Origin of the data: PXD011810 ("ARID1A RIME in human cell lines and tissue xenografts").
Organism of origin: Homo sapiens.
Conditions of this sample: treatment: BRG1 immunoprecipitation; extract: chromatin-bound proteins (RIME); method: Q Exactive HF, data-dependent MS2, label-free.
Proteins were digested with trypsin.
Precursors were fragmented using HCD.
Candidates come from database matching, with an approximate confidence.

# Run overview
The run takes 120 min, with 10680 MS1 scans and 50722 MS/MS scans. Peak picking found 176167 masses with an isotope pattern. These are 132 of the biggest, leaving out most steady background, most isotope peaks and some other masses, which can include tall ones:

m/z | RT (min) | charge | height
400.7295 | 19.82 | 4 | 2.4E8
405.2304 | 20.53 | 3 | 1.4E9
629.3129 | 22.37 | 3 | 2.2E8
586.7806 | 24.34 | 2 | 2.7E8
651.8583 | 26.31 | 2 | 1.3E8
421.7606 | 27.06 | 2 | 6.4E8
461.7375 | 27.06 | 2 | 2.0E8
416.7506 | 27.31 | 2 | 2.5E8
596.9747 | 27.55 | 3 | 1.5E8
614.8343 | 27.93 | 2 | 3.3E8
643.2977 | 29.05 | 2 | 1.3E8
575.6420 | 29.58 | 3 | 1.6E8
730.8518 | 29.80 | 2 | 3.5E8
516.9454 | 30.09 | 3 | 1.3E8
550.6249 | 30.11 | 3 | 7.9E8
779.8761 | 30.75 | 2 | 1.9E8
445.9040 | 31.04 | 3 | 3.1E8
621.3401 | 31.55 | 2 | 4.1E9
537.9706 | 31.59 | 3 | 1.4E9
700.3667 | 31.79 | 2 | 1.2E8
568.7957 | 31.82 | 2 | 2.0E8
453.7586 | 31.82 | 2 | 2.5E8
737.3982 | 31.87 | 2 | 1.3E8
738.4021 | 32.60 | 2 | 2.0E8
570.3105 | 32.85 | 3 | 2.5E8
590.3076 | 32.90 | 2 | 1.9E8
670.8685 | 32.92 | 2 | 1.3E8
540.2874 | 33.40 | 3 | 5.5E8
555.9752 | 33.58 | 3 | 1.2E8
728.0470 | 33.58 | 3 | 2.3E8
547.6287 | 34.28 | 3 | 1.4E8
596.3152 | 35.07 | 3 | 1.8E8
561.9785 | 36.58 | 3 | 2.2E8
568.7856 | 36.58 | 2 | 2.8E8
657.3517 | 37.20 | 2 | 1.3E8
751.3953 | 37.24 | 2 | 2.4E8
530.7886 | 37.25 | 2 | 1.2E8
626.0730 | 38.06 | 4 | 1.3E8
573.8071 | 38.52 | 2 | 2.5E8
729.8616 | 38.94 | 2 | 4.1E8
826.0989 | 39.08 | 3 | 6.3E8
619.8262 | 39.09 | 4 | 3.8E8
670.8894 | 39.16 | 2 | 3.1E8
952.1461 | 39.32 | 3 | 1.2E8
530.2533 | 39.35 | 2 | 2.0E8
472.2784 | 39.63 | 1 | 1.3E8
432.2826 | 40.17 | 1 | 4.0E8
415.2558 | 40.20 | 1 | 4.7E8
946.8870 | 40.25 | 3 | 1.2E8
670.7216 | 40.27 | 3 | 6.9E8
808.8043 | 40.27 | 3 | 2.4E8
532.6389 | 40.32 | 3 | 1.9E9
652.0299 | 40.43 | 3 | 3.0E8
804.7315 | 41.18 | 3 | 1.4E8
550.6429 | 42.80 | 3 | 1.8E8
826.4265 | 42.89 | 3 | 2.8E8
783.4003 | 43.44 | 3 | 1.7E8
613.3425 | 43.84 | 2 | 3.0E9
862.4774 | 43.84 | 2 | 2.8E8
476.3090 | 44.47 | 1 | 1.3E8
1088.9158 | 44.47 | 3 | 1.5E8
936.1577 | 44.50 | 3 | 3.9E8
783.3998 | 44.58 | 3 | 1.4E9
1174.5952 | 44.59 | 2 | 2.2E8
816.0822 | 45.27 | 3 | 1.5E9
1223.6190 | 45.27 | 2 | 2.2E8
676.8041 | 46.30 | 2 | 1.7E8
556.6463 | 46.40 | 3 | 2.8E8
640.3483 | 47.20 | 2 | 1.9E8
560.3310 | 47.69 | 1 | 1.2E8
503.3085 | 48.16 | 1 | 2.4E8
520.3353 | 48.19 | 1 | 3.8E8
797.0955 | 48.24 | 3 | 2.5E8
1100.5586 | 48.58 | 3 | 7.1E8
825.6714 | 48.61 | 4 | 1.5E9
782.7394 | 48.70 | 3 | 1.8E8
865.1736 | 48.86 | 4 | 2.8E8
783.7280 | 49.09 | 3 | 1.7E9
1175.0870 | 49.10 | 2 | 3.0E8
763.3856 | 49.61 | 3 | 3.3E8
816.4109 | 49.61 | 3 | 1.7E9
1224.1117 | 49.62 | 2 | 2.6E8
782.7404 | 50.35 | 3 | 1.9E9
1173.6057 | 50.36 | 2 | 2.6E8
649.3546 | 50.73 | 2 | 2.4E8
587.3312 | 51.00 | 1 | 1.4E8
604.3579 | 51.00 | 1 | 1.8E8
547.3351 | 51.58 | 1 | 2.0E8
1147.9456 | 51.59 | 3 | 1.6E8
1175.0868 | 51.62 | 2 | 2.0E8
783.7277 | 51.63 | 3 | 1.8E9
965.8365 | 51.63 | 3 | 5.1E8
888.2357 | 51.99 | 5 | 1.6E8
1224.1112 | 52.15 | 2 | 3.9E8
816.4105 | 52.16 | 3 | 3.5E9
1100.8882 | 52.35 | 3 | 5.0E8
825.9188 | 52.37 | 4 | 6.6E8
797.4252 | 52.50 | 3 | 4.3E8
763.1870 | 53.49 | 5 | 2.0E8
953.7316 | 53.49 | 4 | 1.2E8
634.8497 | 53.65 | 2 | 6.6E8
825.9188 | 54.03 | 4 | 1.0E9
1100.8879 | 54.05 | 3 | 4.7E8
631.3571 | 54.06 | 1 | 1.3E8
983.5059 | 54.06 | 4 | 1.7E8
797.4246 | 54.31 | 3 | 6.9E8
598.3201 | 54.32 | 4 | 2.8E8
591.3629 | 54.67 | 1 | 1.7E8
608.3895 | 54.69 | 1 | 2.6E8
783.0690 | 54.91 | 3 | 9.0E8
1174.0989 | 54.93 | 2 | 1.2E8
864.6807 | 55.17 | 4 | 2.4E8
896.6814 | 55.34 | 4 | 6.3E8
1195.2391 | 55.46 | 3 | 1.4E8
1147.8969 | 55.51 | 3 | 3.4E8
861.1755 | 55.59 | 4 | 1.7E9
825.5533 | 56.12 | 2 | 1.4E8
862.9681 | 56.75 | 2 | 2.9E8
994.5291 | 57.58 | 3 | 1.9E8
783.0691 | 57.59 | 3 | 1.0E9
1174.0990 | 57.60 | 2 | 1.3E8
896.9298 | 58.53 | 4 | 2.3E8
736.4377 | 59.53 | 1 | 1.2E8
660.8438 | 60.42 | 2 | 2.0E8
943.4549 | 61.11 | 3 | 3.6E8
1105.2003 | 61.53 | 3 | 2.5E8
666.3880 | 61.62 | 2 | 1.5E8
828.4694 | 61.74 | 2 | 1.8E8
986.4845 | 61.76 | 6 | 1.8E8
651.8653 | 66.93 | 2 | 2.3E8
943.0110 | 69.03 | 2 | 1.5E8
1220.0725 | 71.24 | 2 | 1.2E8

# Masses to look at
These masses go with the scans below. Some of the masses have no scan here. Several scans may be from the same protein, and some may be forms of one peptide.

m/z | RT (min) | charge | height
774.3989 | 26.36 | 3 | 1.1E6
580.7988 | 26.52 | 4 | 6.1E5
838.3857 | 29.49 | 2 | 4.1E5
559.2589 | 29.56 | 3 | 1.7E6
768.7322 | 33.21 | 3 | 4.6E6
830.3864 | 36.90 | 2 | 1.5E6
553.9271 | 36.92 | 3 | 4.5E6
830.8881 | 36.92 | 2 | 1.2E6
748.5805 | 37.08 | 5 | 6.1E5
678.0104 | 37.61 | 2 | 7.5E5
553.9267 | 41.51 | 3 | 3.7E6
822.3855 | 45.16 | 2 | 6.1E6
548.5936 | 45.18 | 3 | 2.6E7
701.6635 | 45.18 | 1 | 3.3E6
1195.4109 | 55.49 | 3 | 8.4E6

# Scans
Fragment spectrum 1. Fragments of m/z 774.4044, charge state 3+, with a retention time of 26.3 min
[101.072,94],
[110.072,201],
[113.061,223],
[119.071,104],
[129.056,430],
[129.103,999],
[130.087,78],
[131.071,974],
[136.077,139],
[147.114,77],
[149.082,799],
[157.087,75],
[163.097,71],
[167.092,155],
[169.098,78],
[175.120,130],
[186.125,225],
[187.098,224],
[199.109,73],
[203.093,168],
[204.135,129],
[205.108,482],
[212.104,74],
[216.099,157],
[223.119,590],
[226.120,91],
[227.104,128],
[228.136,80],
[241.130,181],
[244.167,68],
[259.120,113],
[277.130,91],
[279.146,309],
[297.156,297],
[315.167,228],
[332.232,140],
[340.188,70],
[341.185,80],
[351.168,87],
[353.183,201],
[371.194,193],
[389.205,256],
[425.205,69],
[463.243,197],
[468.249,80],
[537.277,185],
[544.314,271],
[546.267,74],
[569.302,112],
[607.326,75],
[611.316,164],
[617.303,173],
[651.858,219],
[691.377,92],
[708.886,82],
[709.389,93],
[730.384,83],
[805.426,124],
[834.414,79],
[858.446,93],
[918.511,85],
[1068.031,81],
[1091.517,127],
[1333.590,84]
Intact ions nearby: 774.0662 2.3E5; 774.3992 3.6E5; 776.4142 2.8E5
Matches:
* GKPELQTSASQQM[Oxidation]LNFPDKGK at M+1: highly likely
Source protein: a variant or close relative of SWI/SNF complex subunit SMARCC2 (SMARCC2, Q8TAQ2)
Ions assigned:
[101.072,94] <imm(Q)>,
[110.072,201] <unknown>,
[113.061,223] <unknown>,
[119.071,104] <unknown>,
[129.056,430] <unknown>,
[129.103,999] <y1-H2O+>,
[130.087,78] <y1-NH3+>,
[131.071,974] <unknown>,
[136.077,139] <unknown>,
[147.114,77] <y1+>,
[149.082,799] <unknown>,
[157.087,75] <unknown>,
[163.097,71] <unknown>,
[167.092,155] <unknown>,
[169.098,78] <b2-NH3+>,
[175.120,130] <unknown>,
[186.125,225] <b2+>,
[187.098,224] <unknown>,
[199.109,73] <unknown>,
[203.093,168] <unknown>,
[204.135,129] <y2+>,
[205.108,482] <unknown>,
[212.104,74] <unknown>,
[216.099,157] <unknown>,
[223.119,590] <unknown>,
[226.120,91] <unknown>,
[227.104,128] <unknown>,
[228.136,80] <unknown>,
[241.130,181] <unknown>,
[244.167,68] <unknown>,
[259.120,113] <unknown>,
[277.130,91] <unknown>,
[279.146,309] <unknown>,
[297.156,297] <unknown>,
[315.167,228] <unknown>,
[332.232,140] <y3+>,
[340.188,70] <unknown>,
[341.185,80] <unknown>,
[351.168,87] <unknown>,
[353.183,201] <unknown>,
[371.194,193] <unknown>,
[389.205,256] <unknown>,
[425.205,69] <unknown>,
[463.243,197] <unknown>,
[468.249,80] <unknown>,
[537.277,185] <unknown>,
[544.314,271] <y5+>,
[546.267,74] <unknown>,
[569.302,112] <unknown>,
[607.326,75] <unknown>,
[611.316,164] <unknown>,
[617.303,173] <unknown>,
[651.858,219] <unknown>,
[691.377,92] <y6+>,
[708.886,82] <unknown>,
[709.389,93] <unknown>,
[730.384,83] <unknown>,
[805.426,124] <y7+>,
[834.414,79] <y15++>,
[858.446,93] <unknown>,
[918.511,85] <y8+>,
[1068.031,81] <y19++>,
[1091.517,127] <unknown>,
[1333.590,84] <unknown>

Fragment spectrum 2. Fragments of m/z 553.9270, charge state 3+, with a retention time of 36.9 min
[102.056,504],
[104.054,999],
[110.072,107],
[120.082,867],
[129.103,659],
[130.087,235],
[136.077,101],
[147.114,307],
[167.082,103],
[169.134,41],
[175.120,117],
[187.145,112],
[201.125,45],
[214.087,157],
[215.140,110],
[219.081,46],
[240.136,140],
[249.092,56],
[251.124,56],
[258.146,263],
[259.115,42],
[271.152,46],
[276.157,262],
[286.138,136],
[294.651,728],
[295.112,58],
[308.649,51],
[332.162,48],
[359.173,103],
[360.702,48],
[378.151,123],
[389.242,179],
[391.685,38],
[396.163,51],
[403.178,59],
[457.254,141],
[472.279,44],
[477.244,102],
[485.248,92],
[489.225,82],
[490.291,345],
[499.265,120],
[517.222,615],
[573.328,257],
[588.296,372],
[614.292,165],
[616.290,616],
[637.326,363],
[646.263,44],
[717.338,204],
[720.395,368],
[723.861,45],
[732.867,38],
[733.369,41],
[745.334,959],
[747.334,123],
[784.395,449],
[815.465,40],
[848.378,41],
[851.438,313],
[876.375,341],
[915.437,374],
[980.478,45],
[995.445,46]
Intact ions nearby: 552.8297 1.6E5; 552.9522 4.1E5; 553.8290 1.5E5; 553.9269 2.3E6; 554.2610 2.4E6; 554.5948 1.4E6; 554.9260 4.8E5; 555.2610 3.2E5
Matches:
* MDRNVEMFM[Oxidation]TIEK: almost certain
Source protein: SWI/SNF complex subunit SMARCC2 (SMARCC2, Q8TAQ2)
Ions assigned:
[102.056,504] <imm(E)>,
[104.054,999] <imm(M)>,
[110.072,107] <unknown>,
[120.082,867] <imm(F)>,
[129.103,659] <y1-H2O+>,
[130.087,235] <y1-NH3+>,
[136.077,101] <unknown>,
[147.114,307] <y1+>,
[167.082,103] <unknown>,
[169.134,41] <unknown>,
[175.120,117] <unknown>,
[187.145,112] <int TI-CO>,
[201.125,45] <unknown>,
[214.087,157] <unknown>,
[215.140,110] <int TI>,
[219.081,46] <a2+>,
[240.136,140] <unknown>,
[249.092,56] <int M[Oxidation]T>,
[251.124,56] <unknown>,
[258.146,263] <y2-H2O+>,
[259.115,42] <b4++>,
[271.152,46] <int RN>,
[276.157,262] <y2+>,
[286.138,136] <unknown>,
[294.651,728] <unknown>,
[295.112,58] <int FM[Oxidation]>,
[308.649,51] <b5++>,
[332.162,48] <unknown>,
[359.173,103] <unknown>,
[360.702,48] <unknown>,
[378.151,123] <int FM[Oxidation]T-H2O>,
[389.242,179] <y3+>,
[391.685,38] <unknown>,
[396.163,51] <int FM[Oxidation]T>,
[403.178,59] <b3+>,
[457.254,141] <unknown>,
[472.279,44] <y4-H2O+>,
[477.244,102] <unknown>,
[485.248,92] <int DRNV>,
[489.225,82] <a4+>,
[490.291,345] <y4+>,
[499.265,120] <int RNVE>,
[517.222,615] <b4+>,
[573.328,257] <y5-CH4SO+>,
[588.296,372] <a5+>,
[614.292,165] <unknown>,
[616.290,616] <b5+>,
[637.326,363] <y5+>,
[646.263,44] <unknown>,
[717.338,204] <a6+>,
[720.395,368] <y6-CH4SO+>,
[723.861,45] <unknown>,
[732.867,38] <unknown>,
[733.369,41] <unknown>,
[745.334,959] <b6+>,
[747.334,123] <unknown>,
[784.395,449] <y6+>,
[815.465,40] <unknown>,
[848.378,41] <a7+>,
[851.438,313] <y7-CH4SO+>,
[876.375,341] <b7+>,
[915.437,374] <y7+>,
[980.478,45] <y8-CH4SO+>,
[995.445,46] <unknown>

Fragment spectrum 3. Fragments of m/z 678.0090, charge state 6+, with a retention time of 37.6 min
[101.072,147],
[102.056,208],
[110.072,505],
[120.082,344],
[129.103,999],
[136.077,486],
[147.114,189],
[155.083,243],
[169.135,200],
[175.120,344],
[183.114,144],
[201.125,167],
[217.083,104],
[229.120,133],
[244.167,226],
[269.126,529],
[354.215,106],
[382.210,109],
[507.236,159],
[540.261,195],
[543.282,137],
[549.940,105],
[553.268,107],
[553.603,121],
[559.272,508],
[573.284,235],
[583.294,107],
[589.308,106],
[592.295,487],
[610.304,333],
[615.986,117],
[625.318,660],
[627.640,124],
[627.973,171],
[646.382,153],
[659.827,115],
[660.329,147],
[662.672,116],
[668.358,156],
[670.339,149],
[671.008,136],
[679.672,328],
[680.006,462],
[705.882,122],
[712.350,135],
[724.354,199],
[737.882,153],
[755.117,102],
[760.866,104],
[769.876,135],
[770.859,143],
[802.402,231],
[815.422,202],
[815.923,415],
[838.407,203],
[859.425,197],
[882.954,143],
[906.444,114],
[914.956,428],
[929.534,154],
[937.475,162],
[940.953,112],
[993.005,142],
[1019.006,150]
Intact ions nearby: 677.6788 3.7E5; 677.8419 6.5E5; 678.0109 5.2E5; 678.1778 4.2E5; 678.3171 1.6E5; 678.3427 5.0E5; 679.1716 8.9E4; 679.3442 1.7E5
Matches:
* RHQGTVTEDKNNASHVVYPVPGNLEEEEWVRPVM[Oxidation]K at M+2: highly likely
Source protein: SWI/SNF complex subunit SMARCC2 (SMARCC2, Q8TAQ2)
Ions assigned:
[101.072,147] <imm(Q)>,
[102.056,208] <imm(E)>,
[110.072,505] <imm(H)>,
[120.082,344] <unknown>,
[129.103,999] <y1-H2O+>,
[136.077,486] <imm(Y)>,
[147.114,189] <y1+>,
[155.083,243] <unknown>,
[169.135,200] <unknown>,
[175.120,344] <unknown>,
[183.114,144] <unknown>,
[201.125,167] <unknown>,
[217.083,104] <unknown>,
[229.120,133] <unknown>,
[244.167,226] <unknown>,
[269.126,529] <int PGN>,
[354.215,106] <unknown>,
[382.210,109] <int PGNL>,
[507.236,159] <unknown>,
[540.261,195] <unknown>,
[543.282,137] <unknown>,
[549.940,105] <unknown>,
[553.268,107] <unknown>,
[553.603,121] <unknown>,
[559.272,508] <b15+++>,
[573.284,235] <unknown>,
[583.294,107] <unknown>,
[589.308,106] <unknown>,
[592.295,487] <b16+++>,
[610.304,333] <y15+++>,
[615.986,117] <unknown>,
[625.318,660] <b17+++>,
[627.640,124] <unknown>,
[627.973,171] <unknown>,
[646.382,153] <y5+>,
[659.827,115] <y10++>,
[660.329,147] <y10++ M+1>,
[662.672,116] <unknown>,
[668.358,156] <unknown>,
[670.339,149] <unknown>,
[671.008,136] <unknown>,
[679.672,328] <b18+++>,
[680.006,462] <b18+++ M+1>,
[705.882,122] <unknown>,
[712.350,135] <unknown>,
[724.354,199] <y11++>,
[737.882,153] <unknown>,
[755.117,102] <unknown>,
[760.866,104] <b14-H2O++>,
[769.876,135] <b14++>,
[770.859,143] <unknown>,
[802.402,231] <unknown>,
[815.422,202] <unknown>,
[815.923,415] <unknown>,
[838.407,203] <b15++>,
[859.425,197] <unknown>,
[882.954,143] <y15-CH4SO++>,
[906.444,114] <y15-NH3++>,
[914.956,428] <y15++>,
[929.534,154] <unknown>,
[937.475,162] <b17++>,
[940.953,112] <unknown>,
[993.005,142] <unknown>,
[1019.006,150] <b18++>

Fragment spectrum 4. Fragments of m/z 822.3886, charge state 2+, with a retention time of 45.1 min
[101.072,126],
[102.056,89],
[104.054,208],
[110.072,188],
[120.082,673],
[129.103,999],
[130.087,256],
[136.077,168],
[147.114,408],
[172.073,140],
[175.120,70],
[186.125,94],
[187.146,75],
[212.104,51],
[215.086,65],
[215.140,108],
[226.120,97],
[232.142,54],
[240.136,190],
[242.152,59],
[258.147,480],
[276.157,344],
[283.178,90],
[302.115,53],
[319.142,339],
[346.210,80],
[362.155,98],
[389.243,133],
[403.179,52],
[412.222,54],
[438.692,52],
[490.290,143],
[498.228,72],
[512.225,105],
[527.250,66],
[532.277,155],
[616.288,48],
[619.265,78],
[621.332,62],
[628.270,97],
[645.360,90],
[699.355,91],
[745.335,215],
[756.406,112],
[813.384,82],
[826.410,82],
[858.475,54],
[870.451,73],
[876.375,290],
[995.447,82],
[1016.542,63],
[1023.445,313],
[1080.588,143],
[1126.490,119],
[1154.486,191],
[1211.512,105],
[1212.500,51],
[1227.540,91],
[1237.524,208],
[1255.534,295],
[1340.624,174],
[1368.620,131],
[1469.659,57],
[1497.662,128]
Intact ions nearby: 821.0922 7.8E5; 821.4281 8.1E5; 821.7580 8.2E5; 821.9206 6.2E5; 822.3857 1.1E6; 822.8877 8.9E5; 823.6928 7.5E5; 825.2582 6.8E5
Against scan 2, the neutral mass is about 16.00 Da lighter. Shared peaks include that scan's b3+, b5+, b6+, b7+, y1+, y2+, y3+ and y4+. Shifted by that mass: scan 2's y5+ to 621.332.
Matches:
* MDRNVEMFMTIEK: almost certain
Source protein: SWI/SNF complex subunit SMARCC2 (SMARCC2, Q8TAQ2)
Ions assigned:
[101.072,126] <unknown>,
[102.056,89] <imm(E)>,
[104.054,208] <imm(M)>,
[110.072,188] <unknown>,
[120.082,673] <imm(F)>,
[129.103,999] <y1-H2O+>,
[130.087,256] <y1-NH3+>,
[136.077,168] <unknown>,
[147.114,408] <y1+>,
[172.073,140] <unknown>,
[175.120,70] <unknown>,
[186.125,94] <unknown>,
[187.146,75] <int TI-CO>,
[212.104,51] <unknown>,
[215.086,65] <unknown>,
[215.140,108] <int TI>,
[226.120,97] <unknown>,
[232.142,54] <unknown>,
[240.136,190] <unknown>,
[242.152,59] <unknown>,
[258.147,480] <y2-H2O+>,
[276.157,344] <y2+>,
[283.178,90] <unknown>,
[302.115,53] <unknown>,
[319.142,339] <unknown>,
[346.210,80] <unknown>,
[362.155,98] <unknown>,
[389.243,133] <y3+>,
[403.179,52] <b3+>,
[412.222,54] <unknown>,
[438.692,52] <b7++>,
[490.290,143] <y4+>,
[498.228,72] <unknown>,
[512.225,105] <b8++>,
[527.250,66] <unknown>,
[532.277,155] <unknown>,
[616.288,48] <b5+>,
[619.265,78] <b10-H2O++>,
[621.332,62] <y5+>,
[628.270,97] <b10++>,
[645.360,90] <unknown>,
[699.355,91] <y11++>,
[745.335,215] <b6+>,
[756.406,112] <unknown>,
[813.384,82] <p-H2O++>,
[826.410,82] <unknown>,
[858.475,54] <unknown>,
[870.451,73] <unknown>,
[876.375,290] <b7+>,
[995.447,82] <a8+>,
[1016.542,63] <unknown>,
[1023.445,313] <b8+>,
[1080.588,143] <unknown>,
[1126.490,119] <a9+>,
[1154.486,191] <b9+>,
[1211.512,105] <unknown>,
[1212.500,51] <unknown>,
[1227.540,91] <a10+>,
[1237.524,208] <b10-H2O+>,
[1255.534,295] <b10+>,
[1340.624,174] <a11+>,
[1368.620,131] <b11+>,
[1469.659,57] <a12+>,
[1497.662,128] <b12+>

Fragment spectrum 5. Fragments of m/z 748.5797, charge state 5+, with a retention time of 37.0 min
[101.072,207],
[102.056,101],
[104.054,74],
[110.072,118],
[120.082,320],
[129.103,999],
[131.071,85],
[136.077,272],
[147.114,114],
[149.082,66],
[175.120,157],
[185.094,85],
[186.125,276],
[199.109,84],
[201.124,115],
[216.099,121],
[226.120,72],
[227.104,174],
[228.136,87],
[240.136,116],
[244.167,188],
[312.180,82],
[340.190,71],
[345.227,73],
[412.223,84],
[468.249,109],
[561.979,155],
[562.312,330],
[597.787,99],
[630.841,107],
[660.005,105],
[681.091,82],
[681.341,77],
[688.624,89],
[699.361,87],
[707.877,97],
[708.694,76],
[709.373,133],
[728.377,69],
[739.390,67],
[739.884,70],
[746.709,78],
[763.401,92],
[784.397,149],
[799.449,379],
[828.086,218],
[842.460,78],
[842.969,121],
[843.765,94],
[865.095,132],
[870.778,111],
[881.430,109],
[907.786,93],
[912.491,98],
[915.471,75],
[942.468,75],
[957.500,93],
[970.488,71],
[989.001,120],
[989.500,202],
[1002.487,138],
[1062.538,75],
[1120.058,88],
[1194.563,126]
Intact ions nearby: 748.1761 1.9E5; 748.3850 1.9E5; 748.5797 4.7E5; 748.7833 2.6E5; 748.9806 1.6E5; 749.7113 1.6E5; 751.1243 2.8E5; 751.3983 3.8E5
Matches:
* GKPELQTSASQQMLNFPDKGKEKPTDM[Oxidation]QNFGLR at M+2: about even
* GKPELQTSASQQMLN[Deamidated]FPDKGKEKPTDM[Oxidation]QNFGLR at M+1: less likely
Deamidation and a 13C precursor both add about 1 Da.
Source protein: a variant or close relative of SWI/SNF complex subunit SMARCC2 (SMARCC2, Q8TAQ2)
Ions assigned (top candidate):
[101.072,207] <imm(Q)>,
[102.056,101] <imm(E)>,
[104.054,74] <imm(M)>,
[110.072,118] <unknown>,
[120.082,320] <imm(F)>,
[129.103,999] <unknown>,
[131.071,85] <unknown>,
[136.077,272] <unknown>,
[147.114,114] <unknown>,
[149.082,66] <unknown>,
[175.120,157] <y1+>,
[185.094,85] <unknown>,
[186.125,276] <b2+>,
[199.109,84] <unknown>,
[201.124,115] <unknown>,
[216.099,121] <unknown>,
[226.120,72] <unknown>,
[227.104,174] <unknown>,
[228.136,87] <unknown>,
[240.136,116] <unknown>,
[244.167,188] <unknown>,
[312.180,82] <unknown>,
[340.190,71] <int PEL>,
[345.227,73] <y3+>,
[412.223,84] <b4+>,
[468.249,109] <int PELQ>,
[561.979,155] <unknown>,
[562.312,330] <unknown>,
[597.787,99] <y10++>,
[630.841,107] <unknown>,
[660.005,105] <unknown>,
[681.091,82] <unknown>,
[681.341,77] <unknown>,
[688.624,89] <unknown>,
[699.361,87] <unknown>,
[707.877,97] <unknown>,
[708.694,76] <y18+++>,
[709.373,133] <unknown>,
[728.377,69] <unknown>,
[739.390,67] <unknown>,
[739.884,70] <unknown>,
[746.709,78] <y19+++>,
[763.401,92] <unknown>,
[784.397,149] <y20+++>,
[799.449,379] <unknown>,
[828.086,218] <y21+++>,
[842.460,78] <unknown>,
[842.969,121] <unknown>,
[843.765,94] <unknown>,
[865.095,132] <unknown>,
[870.778,111] <y22+++>,
[881.430,109] <y7+>,
[907.786,93] <unknown>,
[912.491,98] <b9+>,
[915.471,75] <unknown>,
[942.468,75] <y24+++>,
[957.500,93] <unknown>,
[970.488,71] <unknown>,
[989.001,120] <y17++>,
[989.500,202] <y17++ M+1>,
[1002.487,138] <unknown>,
[1062.538,75] <y18++>,
[1120.058,88] <unknown>,
[1194.563,126] <y10+>

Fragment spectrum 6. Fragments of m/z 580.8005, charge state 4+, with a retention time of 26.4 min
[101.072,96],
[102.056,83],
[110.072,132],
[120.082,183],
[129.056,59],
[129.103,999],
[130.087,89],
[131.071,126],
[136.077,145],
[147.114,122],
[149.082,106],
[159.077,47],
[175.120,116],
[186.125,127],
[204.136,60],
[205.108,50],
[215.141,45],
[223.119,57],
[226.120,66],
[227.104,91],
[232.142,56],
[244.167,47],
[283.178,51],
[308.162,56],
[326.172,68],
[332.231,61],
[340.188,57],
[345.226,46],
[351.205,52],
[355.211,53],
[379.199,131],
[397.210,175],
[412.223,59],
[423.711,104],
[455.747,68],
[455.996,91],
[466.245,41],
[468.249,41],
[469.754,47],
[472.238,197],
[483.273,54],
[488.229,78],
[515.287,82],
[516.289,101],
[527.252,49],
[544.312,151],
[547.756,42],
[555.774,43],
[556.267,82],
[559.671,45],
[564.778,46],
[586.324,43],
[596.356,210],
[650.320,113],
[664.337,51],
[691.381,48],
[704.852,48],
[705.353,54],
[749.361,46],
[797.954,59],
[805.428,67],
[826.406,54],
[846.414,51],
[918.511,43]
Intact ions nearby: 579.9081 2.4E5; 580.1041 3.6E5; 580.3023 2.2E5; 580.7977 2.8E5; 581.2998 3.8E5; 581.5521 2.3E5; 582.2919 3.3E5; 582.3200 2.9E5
Matches:
* GKPELQTSASQQM[Oxidation]LNFPDKGK: almost certain
Source protein: a variant or close relative of SWI/SNF complex subunit SMARCC2 (SMARCC2, Q8TAQ2)
Ions assigned:
[101.072,96] <imm(Q)>,
[102.056,83] <imm(E)>,
[110.072,132] <unknown>,
[120.082,183] <imm(F)>,
[129.056,59] <unknown>,
[129.103,999] <y1-H2O+>,
[130.087,89] <y1-NH3+>,
[131.071,126] <unknown>,
[136.077,145] <unknown>,
[147.114,122] <y1+>,
[149.082,106] <unknown>,
[159.077,47] <unknown>,
[175.120,116] <unknown>,
[186.125,127] <b2+>,
[204.136,60] <y2+>,
[205.108,50] <unknown>,
[215.141,45] <unknown>,
[223.119,57] <unknown>,
[226.120,66] <unknown>,
[227.104,91] <unknown>,
[232.142,56] <unknown>,
[244.167,47] <unknown>,
[283.178,51] <b3+>,
[308.162,56] <unknown>,
[326.172,68] <unknown>,
[332.231,61] <y3+>,
[340.188,57] <int PEL>,
[345.226,46] <unknown>,
[351.205,52] <unknown>,
[355.211,53] <unknown>,
[379.199,131] <unknown>,
[397.210,175] <unknown>,
[412.223,59] <b4+>,
[423.711,104] <unknown>,
[455.747,68] <unknown>,
[455.996,91] <unknown>,
[466.245,41] <unknown>,
[468.249,41] <int PELQ>,
[469.754,47] <unknown>,
[472.238,197] <unknown>,
[483.273,54] <unknown>,
[488.229,78] <unknown>,
[515.287,82] <unknown>,
[516.289,101] <unknown>,
[527.252,49] <unknown>,
[544.312,151] <y5+>,
[547.756,42] <unknown>,
[555.774,43] <b11-NH3++>,
[556.267,82] <unknown>,
[559.671,45] <unknown>,
[564.778,46] <unknown>,
[586.324,43] <unknown>,
[596.356,210] <unknown>,
[650.320,113] <unknown>,
[664.337,51] <unknown>,
[691.381,48] <y6+>,
[704.852,48] <y12++>,
[705.353,54] <y12++ M+1>,
[749.361,46] <unknown>,
[797.954,59] <unknown>,
[805.428,67] <y7+>,
[826.406,54] <unknown>,
[846.414,51] <unknown>,
[918.511,43] <y8+>

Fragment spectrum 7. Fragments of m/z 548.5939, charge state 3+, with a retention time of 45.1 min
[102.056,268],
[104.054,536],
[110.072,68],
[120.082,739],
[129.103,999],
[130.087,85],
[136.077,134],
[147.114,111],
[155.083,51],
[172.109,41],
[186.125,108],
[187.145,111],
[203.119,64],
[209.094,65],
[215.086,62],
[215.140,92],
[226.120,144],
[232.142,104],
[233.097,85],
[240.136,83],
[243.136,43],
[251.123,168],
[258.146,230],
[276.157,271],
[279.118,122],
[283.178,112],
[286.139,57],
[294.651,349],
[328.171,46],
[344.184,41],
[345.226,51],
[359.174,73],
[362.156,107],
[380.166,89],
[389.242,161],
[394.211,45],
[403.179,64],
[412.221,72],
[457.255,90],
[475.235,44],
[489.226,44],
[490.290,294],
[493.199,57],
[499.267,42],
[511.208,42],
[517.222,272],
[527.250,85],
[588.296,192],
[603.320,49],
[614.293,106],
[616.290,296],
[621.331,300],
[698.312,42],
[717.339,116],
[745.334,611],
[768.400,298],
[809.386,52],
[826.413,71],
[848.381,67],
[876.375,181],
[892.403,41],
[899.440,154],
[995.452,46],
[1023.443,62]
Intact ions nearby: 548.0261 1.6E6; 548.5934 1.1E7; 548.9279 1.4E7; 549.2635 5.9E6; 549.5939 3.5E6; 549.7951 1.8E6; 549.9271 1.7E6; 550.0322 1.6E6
The same neutral mass as scan 4, in a different charge state and at about the same time. The peaks in common include scan 4's b6+, b7+, b8+, y1+, y2+, y3+, y4+ and y5+.
Matches:
* MDRNVEMFMTIEK: almost certain
Source protein: SWI/SNF complex subunit SMARCC2 (SMARCC2, Q8TAQ2)
Ions assigned:
[102.056,268] <imm(E)>,
[104.054,536] <imm(M)>,
[110.072,68] <unknown>,
[120.082,739] <imm(F)>,
[129.103,999] <y1-H2O+>,
[130.087,85] <y1-NH3+>,
[136.077,134] <unknown>,
[147.114,111] <y1+>,
[155.083,51] <unknown>,
[172.109,41] <unknown>,
[186.125,108] <unknown>,
[187.145,111] <int TI-CO>,
[203.119,64] <unknown>,
[209.094,65] <unknown>,
[215.086,62] <int MT-H2O>,
[215.140,92] <int TI>,
[226.120,144] <unknown>,
[232.142,104] <unknown>,
[233.097,85] <int MT>,
[240.136,83] <unknown>,
[243.136,43] <int IE>,
[251.123,168] <int MF-CO>,
[258.146,230] <y2-H2O+>,
[276.157,271] <y2+>,
[279.118,122] <int MF>,
[283.178,112] <unknown>,
[286.139,57] <unknown>,
[294.651,349] <unknown>,
[328.171,46] <unknown>,
[344.184,41] <int TIE>,
[345.226,51] <unknown>,
[359.174,73] <unknown>,
[362.156,107] <int FMT-H2O>,
[380.166,89] <int FMT>,
[389.242,161] <y3+>,
[394.211,45] <unknown>,
[403.179,64] <b3+>,
[412.221,72] <unknown>,
[457.255,90] <unknown>,
[475.235,44] <unknown>,
[489.226,44] <a4+>,
[490.290,294] <y4+>,
[493.199,57] <unknown>,
[499.267,42] <int RNVE>,
[511.208,42] <int MFMT>,
[517.222,272] <b4+>,
[527.250,85] <unknown>,
[588.296,192] <a5+>,
[603.320,49] <y5-H2O+>,
[614.293,106] <unknown>,
[616.290,296] <b5+>,
[621.331,300] <y5+>,
[698.312,42] <unknown>,
[717.339,116] <a6+>,
[745.334,611] <b6+>,
[768.400,298] <y6+>,
[809.386,52] <unknown>,
[826.413,71] <unknown>,
[848.381,67] <a7+>,
[876.375,181] <b7+>,
[892.403,41] <unknown>,
[899.440,154] <y7+>,
[995.452,46] <a8+>,
[1023.443,62] <b8+>

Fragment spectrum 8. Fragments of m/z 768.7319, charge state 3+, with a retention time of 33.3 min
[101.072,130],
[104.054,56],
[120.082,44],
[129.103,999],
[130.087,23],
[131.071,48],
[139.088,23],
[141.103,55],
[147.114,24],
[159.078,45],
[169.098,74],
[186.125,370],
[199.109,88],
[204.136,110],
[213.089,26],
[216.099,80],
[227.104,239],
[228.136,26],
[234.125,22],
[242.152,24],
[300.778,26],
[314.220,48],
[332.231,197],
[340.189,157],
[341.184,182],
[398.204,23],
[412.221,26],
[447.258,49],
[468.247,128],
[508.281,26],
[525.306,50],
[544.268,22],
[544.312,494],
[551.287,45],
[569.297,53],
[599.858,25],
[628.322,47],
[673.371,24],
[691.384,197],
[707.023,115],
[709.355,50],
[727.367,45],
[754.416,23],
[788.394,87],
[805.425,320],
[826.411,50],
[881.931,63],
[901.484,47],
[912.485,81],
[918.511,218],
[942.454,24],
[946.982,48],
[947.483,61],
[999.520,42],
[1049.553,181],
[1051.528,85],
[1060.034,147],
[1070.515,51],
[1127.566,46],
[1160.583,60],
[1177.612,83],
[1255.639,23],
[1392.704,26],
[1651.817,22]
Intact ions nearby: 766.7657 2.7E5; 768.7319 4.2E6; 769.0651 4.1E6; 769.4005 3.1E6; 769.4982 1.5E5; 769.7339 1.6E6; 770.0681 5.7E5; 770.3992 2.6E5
Against scan 6, this peptide measures about 16.00 Da lighter. Shared peaks include that scan's b4+, y1+, y2+, y3+, y5+, y6+, y7+ and y8+.
Matches:
* GKPELQTSASQQMLNFPDKGK: almost certain
Source protein: a variant or close relative of SWI/SNF complex subunit SMARCC2 (SMARCC2, Q8TAQ2)
Ions assigned:
[101.072,130] <imm(Q)>,
[104.054,56] <imm(M)>,
[120.082,44] <imm(F)>,
[129.103,999] <y1-H2O+>,
[130.087,23] <y1-NH3+>,
[131.071,48] <unknown>,
[139.088,23] <unknown>,
[141.103,55] <unknown>,
[147.114,24] <y1+>,
[159.078,45] <int SA>,
[169.098,74] <b2-NH3+>,
[186.125,370] <b2+>,
[199.109,88] <int PE-CO>,
[204.136,110] <y2+>,
[213.089,26] <int PD>,
[216.099,80] <int SQ>,
[227.104,239] <int PE>,
[228.136,26] <int LN>,
[234.125,22] <unknown>,
[242.152,24] <int LQ>,
[300.778,26] <unknown>,
[314.220,48] <y3-H2O+>,
[332.231,197] <y3+>,
[340.189,157] <int PEL>,
[341.184,182] <int PDK>,
[398.204,23] <int PDKG>,
[412.221,26] <b4+>,
[447.258,49] <y4+>,
[468.247,128] <int PELQ>,
[508.281,26] <b5-NH3+>,
[525.306,50] <b5+>,
[544.268,22] <unknown>,
[544.312,494] <y5+>,
[551.287,45] <unknown>,
[569.297,53] <int PELQT>,
[599.858,25] <unknown>,
[628.322,47] <b12++>,
[673.371,24] <y6-H2O+>,
[691.384,197] <y6+>,
[707.023,115] <y19+++>,
[709.355,50] <unknown>,
[727.367,45] <unknown>,
[754.416,23] <b7+>,
[788.394,87] <y7-NH3+>,
[805.425,320] <y7+>,
[826.411,50] <y15++>,
[881.931,63] <y16-NH3++>,
[901.484,47] <y8-NH3+>,
[912.485,81] <b9+>,
[918.511,218] <y8+>,
[942.454,24] <unknown>,
[946.982,48] <y17++>,
[947.483,61] <y17++ M+1>,
[999.520,42] <b10+>,
[1049.553,181] <y9+>,
[1051.528,85] <y19-NH3++>,
[1060.034,147] <y19++>,
[1070.515,51] <unknown>,
[1127.566,46] <b11+>,
[1160.583,60] <y10-NH3+>,
[1177.612,83] <y10+>,
[1255.639,23] <b12+>,
[1392.704,26] <y12+>,
[1651.817,22] <y15+>

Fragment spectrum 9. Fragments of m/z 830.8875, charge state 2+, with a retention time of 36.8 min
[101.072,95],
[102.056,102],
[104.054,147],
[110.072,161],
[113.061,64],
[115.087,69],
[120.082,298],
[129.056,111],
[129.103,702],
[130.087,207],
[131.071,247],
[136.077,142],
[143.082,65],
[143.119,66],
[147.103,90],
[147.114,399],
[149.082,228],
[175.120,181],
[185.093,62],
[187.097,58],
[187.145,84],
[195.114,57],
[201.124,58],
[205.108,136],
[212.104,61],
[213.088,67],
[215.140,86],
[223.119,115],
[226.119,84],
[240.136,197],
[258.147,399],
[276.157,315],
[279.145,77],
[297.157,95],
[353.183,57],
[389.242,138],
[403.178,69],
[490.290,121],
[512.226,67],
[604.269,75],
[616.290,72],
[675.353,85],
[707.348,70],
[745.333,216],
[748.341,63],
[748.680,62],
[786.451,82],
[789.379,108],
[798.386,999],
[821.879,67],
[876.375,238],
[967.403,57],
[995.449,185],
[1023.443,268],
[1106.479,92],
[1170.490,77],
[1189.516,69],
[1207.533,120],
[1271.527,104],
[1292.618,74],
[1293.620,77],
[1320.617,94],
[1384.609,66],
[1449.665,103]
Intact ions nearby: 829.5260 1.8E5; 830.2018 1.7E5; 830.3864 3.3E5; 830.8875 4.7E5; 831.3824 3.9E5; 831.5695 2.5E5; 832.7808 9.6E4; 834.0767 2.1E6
Matches:
* MDRNVEMFM[Oxidation]TIEK at M+1: almost certain
Source protein: SWI/SNF complex subunit SMARCC2 (SMARCC2, Q8TAQ2)
Ions assigned:
[101.072,95] <unknown>,
[102.056,102] <imm(E)>,
[104.054,147] <imm(M)>,
[110.072,161] <unknown>,
[113.061,64] <unknown>,
[115.087,69] <unknown>,
[120.082,298] <imm(F)>,
[129.056,111] <unknown>,
[129.103,702] <y1-H2O+>,
[130.087,207] <y1-NH3+>,
[131.071,247] <unknown>,
[136.077,142] <unknown>,
[143.082,65] <unknown>,
[143.119,66] <unknown>,
[147.103,90] <unknown>,
[147.114,399] <y1+>,
[149.082,228] <unknown>,
[175.120,181] <unknown>,
[185.093,62] <unknown>,
[187.097,58] <unknown>,
[187.145,84] <unknown>,
[195.114,57] <unknown>,
[201.124,58] <unknown>,
[205.108,136] <unknown>,
[212.104,61] <unknown>,
[213.088,67] <unknown>,
[215.140,86] <unknown>,
[223.119,115] <unknown>,
[226.119,84] <unknown>,
[240.136,197] <unknown>,
[258.147,399] <y2-H2O+>,
[276.157,315] <y2+>,
[279.145,77] <unknown>,
[297.157,95] <unknown>,
[353.183,57] <unknown>,
[389.242,138] <y3+>,
[403.178,69] <b3+>,
[490.290,121] <y4+>,
[512.226,67] <b8++>,
[604.269,75] <unknown>,
[616.290,72] <b5+>,
[675.353,85] <y11-CH4SO++>,
[707.348,70] <y11++>,
[745.333,216] <b6+>,
[748.341,63] <unknown>,
[748.680,62] <unknown>,
[786.451,82] <unknown>,
[789.379,108] <unknown>,
[798.386,999] <p-CH4SO++>,
[821.879,67] <p-NH3++>,
[876.375,238] <b7+>,
[967.403,57] <unknown>,
[995.449,185] <a8+>,
[1023.443,268] <b8+>,
[1106.479,92] <b9-CH4SO+>,
[1170.490,77] <b9+>,
[1189.516,69] <unknown>,
[1207.533,120] <b10-CH4SO+>,
[1271.527,104] <b10+>,
[1292.618,74] <unknown>,
[1293.620,77] <unknown>,
[1320.617,94] <b11-CH4SO+>,
[1384.609,66] <b11+>,
[1449.665,103] <b12-CH4SO+>

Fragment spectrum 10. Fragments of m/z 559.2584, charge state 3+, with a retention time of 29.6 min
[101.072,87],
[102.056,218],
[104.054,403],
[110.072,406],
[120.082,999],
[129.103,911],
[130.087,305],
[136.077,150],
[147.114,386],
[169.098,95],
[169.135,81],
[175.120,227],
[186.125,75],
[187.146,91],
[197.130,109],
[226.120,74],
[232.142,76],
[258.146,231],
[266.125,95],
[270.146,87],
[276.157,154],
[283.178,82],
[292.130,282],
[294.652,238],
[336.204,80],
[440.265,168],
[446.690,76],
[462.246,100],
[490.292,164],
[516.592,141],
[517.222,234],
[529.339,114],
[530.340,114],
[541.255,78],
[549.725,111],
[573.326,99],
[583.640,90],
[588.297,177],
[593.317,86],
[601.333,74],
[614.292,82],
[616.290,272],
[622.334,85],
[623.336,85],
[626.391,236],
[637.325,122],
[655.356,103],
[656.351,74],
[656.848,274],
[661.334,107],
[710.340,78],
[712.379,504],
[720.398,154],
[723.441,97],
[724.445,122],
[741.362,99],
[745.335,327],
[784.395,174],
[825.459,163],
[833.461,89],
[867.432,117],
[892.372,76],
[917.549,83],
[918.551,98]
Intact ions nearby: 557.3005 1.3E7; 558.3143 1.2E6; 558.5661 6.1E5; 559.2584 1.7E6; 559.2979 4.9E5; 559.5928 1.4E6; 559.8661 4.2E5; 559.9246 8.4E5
Against scan 2, the neutral mass is about 15.99 Da heavier. The peaks in common include scan 2's b4+, b5+, b6+, y1+, y2+, y4+, y5+ and y6+. Shifted by that mass: that scan's b7+ to 892.372.
Matches:
* MDRNVEM[Oxidation]FM[Oxidation]TIEK: almost certain
Source protein: SWI/SNF complex subunit SMARCC2 (SMARCC2, Q8TAQ2)
Ions assigned:
[101.072,87] <unknown>,
[102.056,218] <imm(E)>,
[104.054,403] <imm(M)>,
[110.072,406] <unknown>,
[120.082,999] <imm(F)>,
[129.103,911] <y1-H2O+>,
[130.087,305] <y1-NH3+>,
[136.077,150] <unknown>,
[147.114,386] <y1+>,
[169.098,95] <unknown>,
[169.135,81] <unknown>,
[175.120,227] <unknown>,
[186.125,75] <unknown>,
[187.146,91] <unknown>,
[197.130,109] <unknown>,
[226.120,74] <unknown>,
[232.142,76] <unknown>,
[258.146,231] <y2-H2O+>,
[266.125,95] <unknown>,
[270.146,87] <unknown>,
[276.157,154] <y2+>,
[283.178,82] <unknown>,
[292.130,282] <unknown>,
[294.652,238] <unknown>,
[336.204,80] <unknown>,
[440.265,168] <unknown>,
[446.690,76] <b7++>,
[462.246,100] <unknown>,
[490.292,164] <y4+>,
[516.592,141] <unknown>,
[517.222,234] <b4+>,
[529.339,114] <unknown>,
[530.340,114] <unknown>,
[541.255,78] <unknown>,
[549.725,111] <unknown>,
[573.326,99] <y5-CH4SO+>,
[583.640,90] <unknown>,
[588.297,177] <a5+>,
[593.317,86] <unknown>,
[601.333,74] <unknown>,
[614.292,82] <unknown>,
[616.290,272] <b5+>,
[622.334,85] <unknown>,
[623.336,85] <unknown>,
[626.391,236] <unknown>,
[637.325,122] <y5+>,
[655.356,103] <unknown>,
[656.351,74] <unknown>,
[656.848,274] <unknown>,
[661.334,107] <unknown>,
[710.340,78] <unknown>,
[712.379,504] <unknown>,
[720.398,154] <y6-CH4SO+>,
[723.441,97] <unknown>,
[724.445,122] <unknown>,
[741.362,99] <unknown>,
[745.335,327] <b6+>,
[784.395,174] <y6+>,
[825.459,163] <unknown>,
[833.461,89] <unknown>,
[867.432,117] <y7-CH4SO+>,
[892.372,76] <b7+>,
[917.549,83] <unknown>,
[918.551,98] <unknown>
Apparently also in the isolation window: VVHNTALDPVHQPPPPPATLK, charge 4, m/z 557.81; its peaks: b3+ 336.204, y5+ 529.339, b6+ 622.334, y6+ 626.391, y7+ 723.441, y9+ 917.549

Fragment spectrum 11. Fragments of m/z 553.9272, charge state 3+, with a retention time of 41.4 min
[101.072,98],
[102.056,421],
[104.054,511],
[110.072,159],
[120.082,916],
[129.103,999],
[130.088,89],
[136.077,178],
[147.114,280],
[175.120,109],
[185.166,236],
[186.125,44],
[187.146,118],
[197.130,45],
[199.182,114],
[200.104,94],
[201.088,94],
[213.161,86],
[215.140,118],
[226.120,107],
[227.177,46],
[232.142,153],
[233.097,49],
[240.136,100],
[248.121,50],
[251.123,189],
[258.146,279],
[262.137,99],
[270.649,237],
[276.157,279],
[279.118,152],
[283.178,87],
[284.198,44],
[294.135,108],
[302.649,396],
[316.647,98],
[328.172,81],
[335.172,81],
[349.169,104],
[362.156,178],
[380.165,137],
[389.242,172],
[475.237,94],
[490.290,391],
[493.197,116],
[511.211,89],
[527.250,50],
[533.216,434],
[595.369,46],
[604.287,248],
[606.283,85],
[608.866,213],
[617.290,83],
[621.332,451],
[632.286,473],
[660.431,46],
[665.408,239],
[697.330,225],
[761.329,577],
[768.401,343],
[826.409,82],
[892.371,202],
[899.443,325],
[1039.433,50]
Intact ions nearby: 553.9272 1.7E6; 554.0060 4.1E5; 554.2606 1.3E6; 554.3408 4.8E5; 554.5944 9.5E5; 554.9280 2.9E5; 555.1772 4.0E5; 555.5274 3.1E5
The same precursor as scan 2, but 5 min later. A modification may sit on another residue here, which would move the fragments between the two sites. The peaks in common include scan 2's y1+, y2+, y3+ and y4+.
Matches:
* M[Oxidation]DRNVEMFMTIEK: almost certain
Source protein: SWI/SNF complex subunit SMARCC2 (SMARCC2, Q8TAQ2)
Ions assigned:
[101.072,98] <unknown>,
[102.056,421] <imm(E)>,
[104.054,511] <imm(M)>,
[110.072,159] <unknown>,
[120.082,916] <imm(F)>,
[129.103,999] <y1-H2O+>,
[130.088,89] <y1-NH3+>,
[136.077,178] <unknown>,
[147.114,280] <y1+>,
[175.120,109] <unknown>,
[185.166,236] <unknown>,
[186.125,44] <unknown>,
[187.146,118] <int TI-CO>,
[197.130,45] <int TI-H2O>,
[199.182,114] <unknown>,
[200.104,94] <unknown>,
[201.088,94] <unknown>,
[213.161,86] <unknown>,
[215.140,118] <int TI>,
[226.120,107] <unknown>,
[227.177,46] <unknown>,
[232.142,153] <unknown>,
[233.097,49] <int MT>,
[240.136,100] <unknown>,
[248.121,50] <unknown>,
[251.123,189] <int MF-CO>,
[258.146,279] <y2-H2O+>,
[262.137,99] <unknown>,
[270.649,237] <unknown>,
[276.157,279] <y2+>,
[279.118,152] <int MF>,
[283.178,87] <unknown>,
[284.198,44] <unknown>,
[294.135,108] <unknown>,
[302.649,396] <unknown>,
[316.647,98] <b5++>,
[328.172,81] <unknown>,
[335.172,81] <unknown>,
[349.169,104] <unknown>,
[362.156,178] <int FMT-H2O>,
[380.165,137] <int FMT>,
[389.242,172] <y3+>,
[475.237,94] <unknown>,
[490.290,391] <y4+>,
[493.197,116] <unknown>,
[511.211,89] <int MFMT>,
[527.250,50] <unknown>,
[533.216,434] <b4+>,
[595.369,46] <unknown>,
[604.287,248] <a5+>,
[606.283,85] <unknown>,
[608.866,213] <unknown>,
[617.290,83] <unknown>,
[621.332,451] <y5+>,
[632.286,473] <b5+>,
[660.431,46] <unknown>,
[665.408,239] <unknown>,
[697.330,225] <b6-CH4SO+>,
[761.329,577] <b6+>,
[768.401,343] <y6+>,
[826.409,82] <unknown>,
[892.371,202] <b7+>,
[899.443,325] <y7+>,
[1039.433,50] <b8+>

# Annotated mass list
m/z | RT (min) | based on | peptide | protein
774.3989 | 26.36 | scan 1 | GKPELQTSASQQM[Oxidation]LNFPDKGK at M+1 | a variant or close relative of SMARCC2
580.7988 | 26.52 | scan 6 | GKPELQTSASQQM[Oxidation]LNFPDKGK | a variant or close relative of SMARCC2
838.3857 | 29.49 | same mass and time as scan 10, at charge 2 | MDRNVEM[Oxidation]FM[Oxidation]TIEK | SMARCC2
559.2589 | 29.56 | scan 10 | MDRNVEM[Oxidation]FM[Oxidation]TIEK | SMARCC2
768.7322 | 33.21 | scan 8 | GKPELQTSASQQMLNFPDKGK | a variant or close relative of SMARCC2
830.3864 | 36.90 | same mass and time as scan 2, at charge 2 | MDRNVEMFM[Oxidation]TIEK | SMARCC2
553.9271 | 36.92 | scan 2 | MDRNVEMFM[Oxidation]TIEK | SMARCC2
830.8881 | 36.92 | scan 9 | MDRNVEMFM[Oxidation]TIEK at M+1 | SMARCC2
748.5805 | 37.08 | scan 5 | GKPELQTSASQQMLNFPDKGKEKPTDM[Oxidation]QNFGLR at M+2 (uncertain) | a variant or close relative of SMARCC2
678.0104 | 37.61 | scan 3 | RHQGTVTEDKNNASHVVYPVPGNLEEEEWVRPVM[Oxidation]K at M+2 | SMARCC2
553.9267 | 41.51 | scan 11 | M[Oxidation]DRNVEMFMTIEK | SMARCC2
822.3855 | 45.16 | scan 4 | MDRNVEMFMTIEK | SMARCC2
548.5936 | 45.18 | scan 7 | MDRNVEMFMTIEK | SMARCC2
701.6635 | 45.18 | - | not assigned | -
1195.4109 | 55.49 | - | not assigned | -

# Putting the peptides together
- Scans 1, 2, 3, 4, 5, 6, 7, 8, 9, 10 and 11: 4 peptides of SWI/SNF complex subunit SMARCC2 (SMARCC2, Q8TAQ2) or of its close relatives.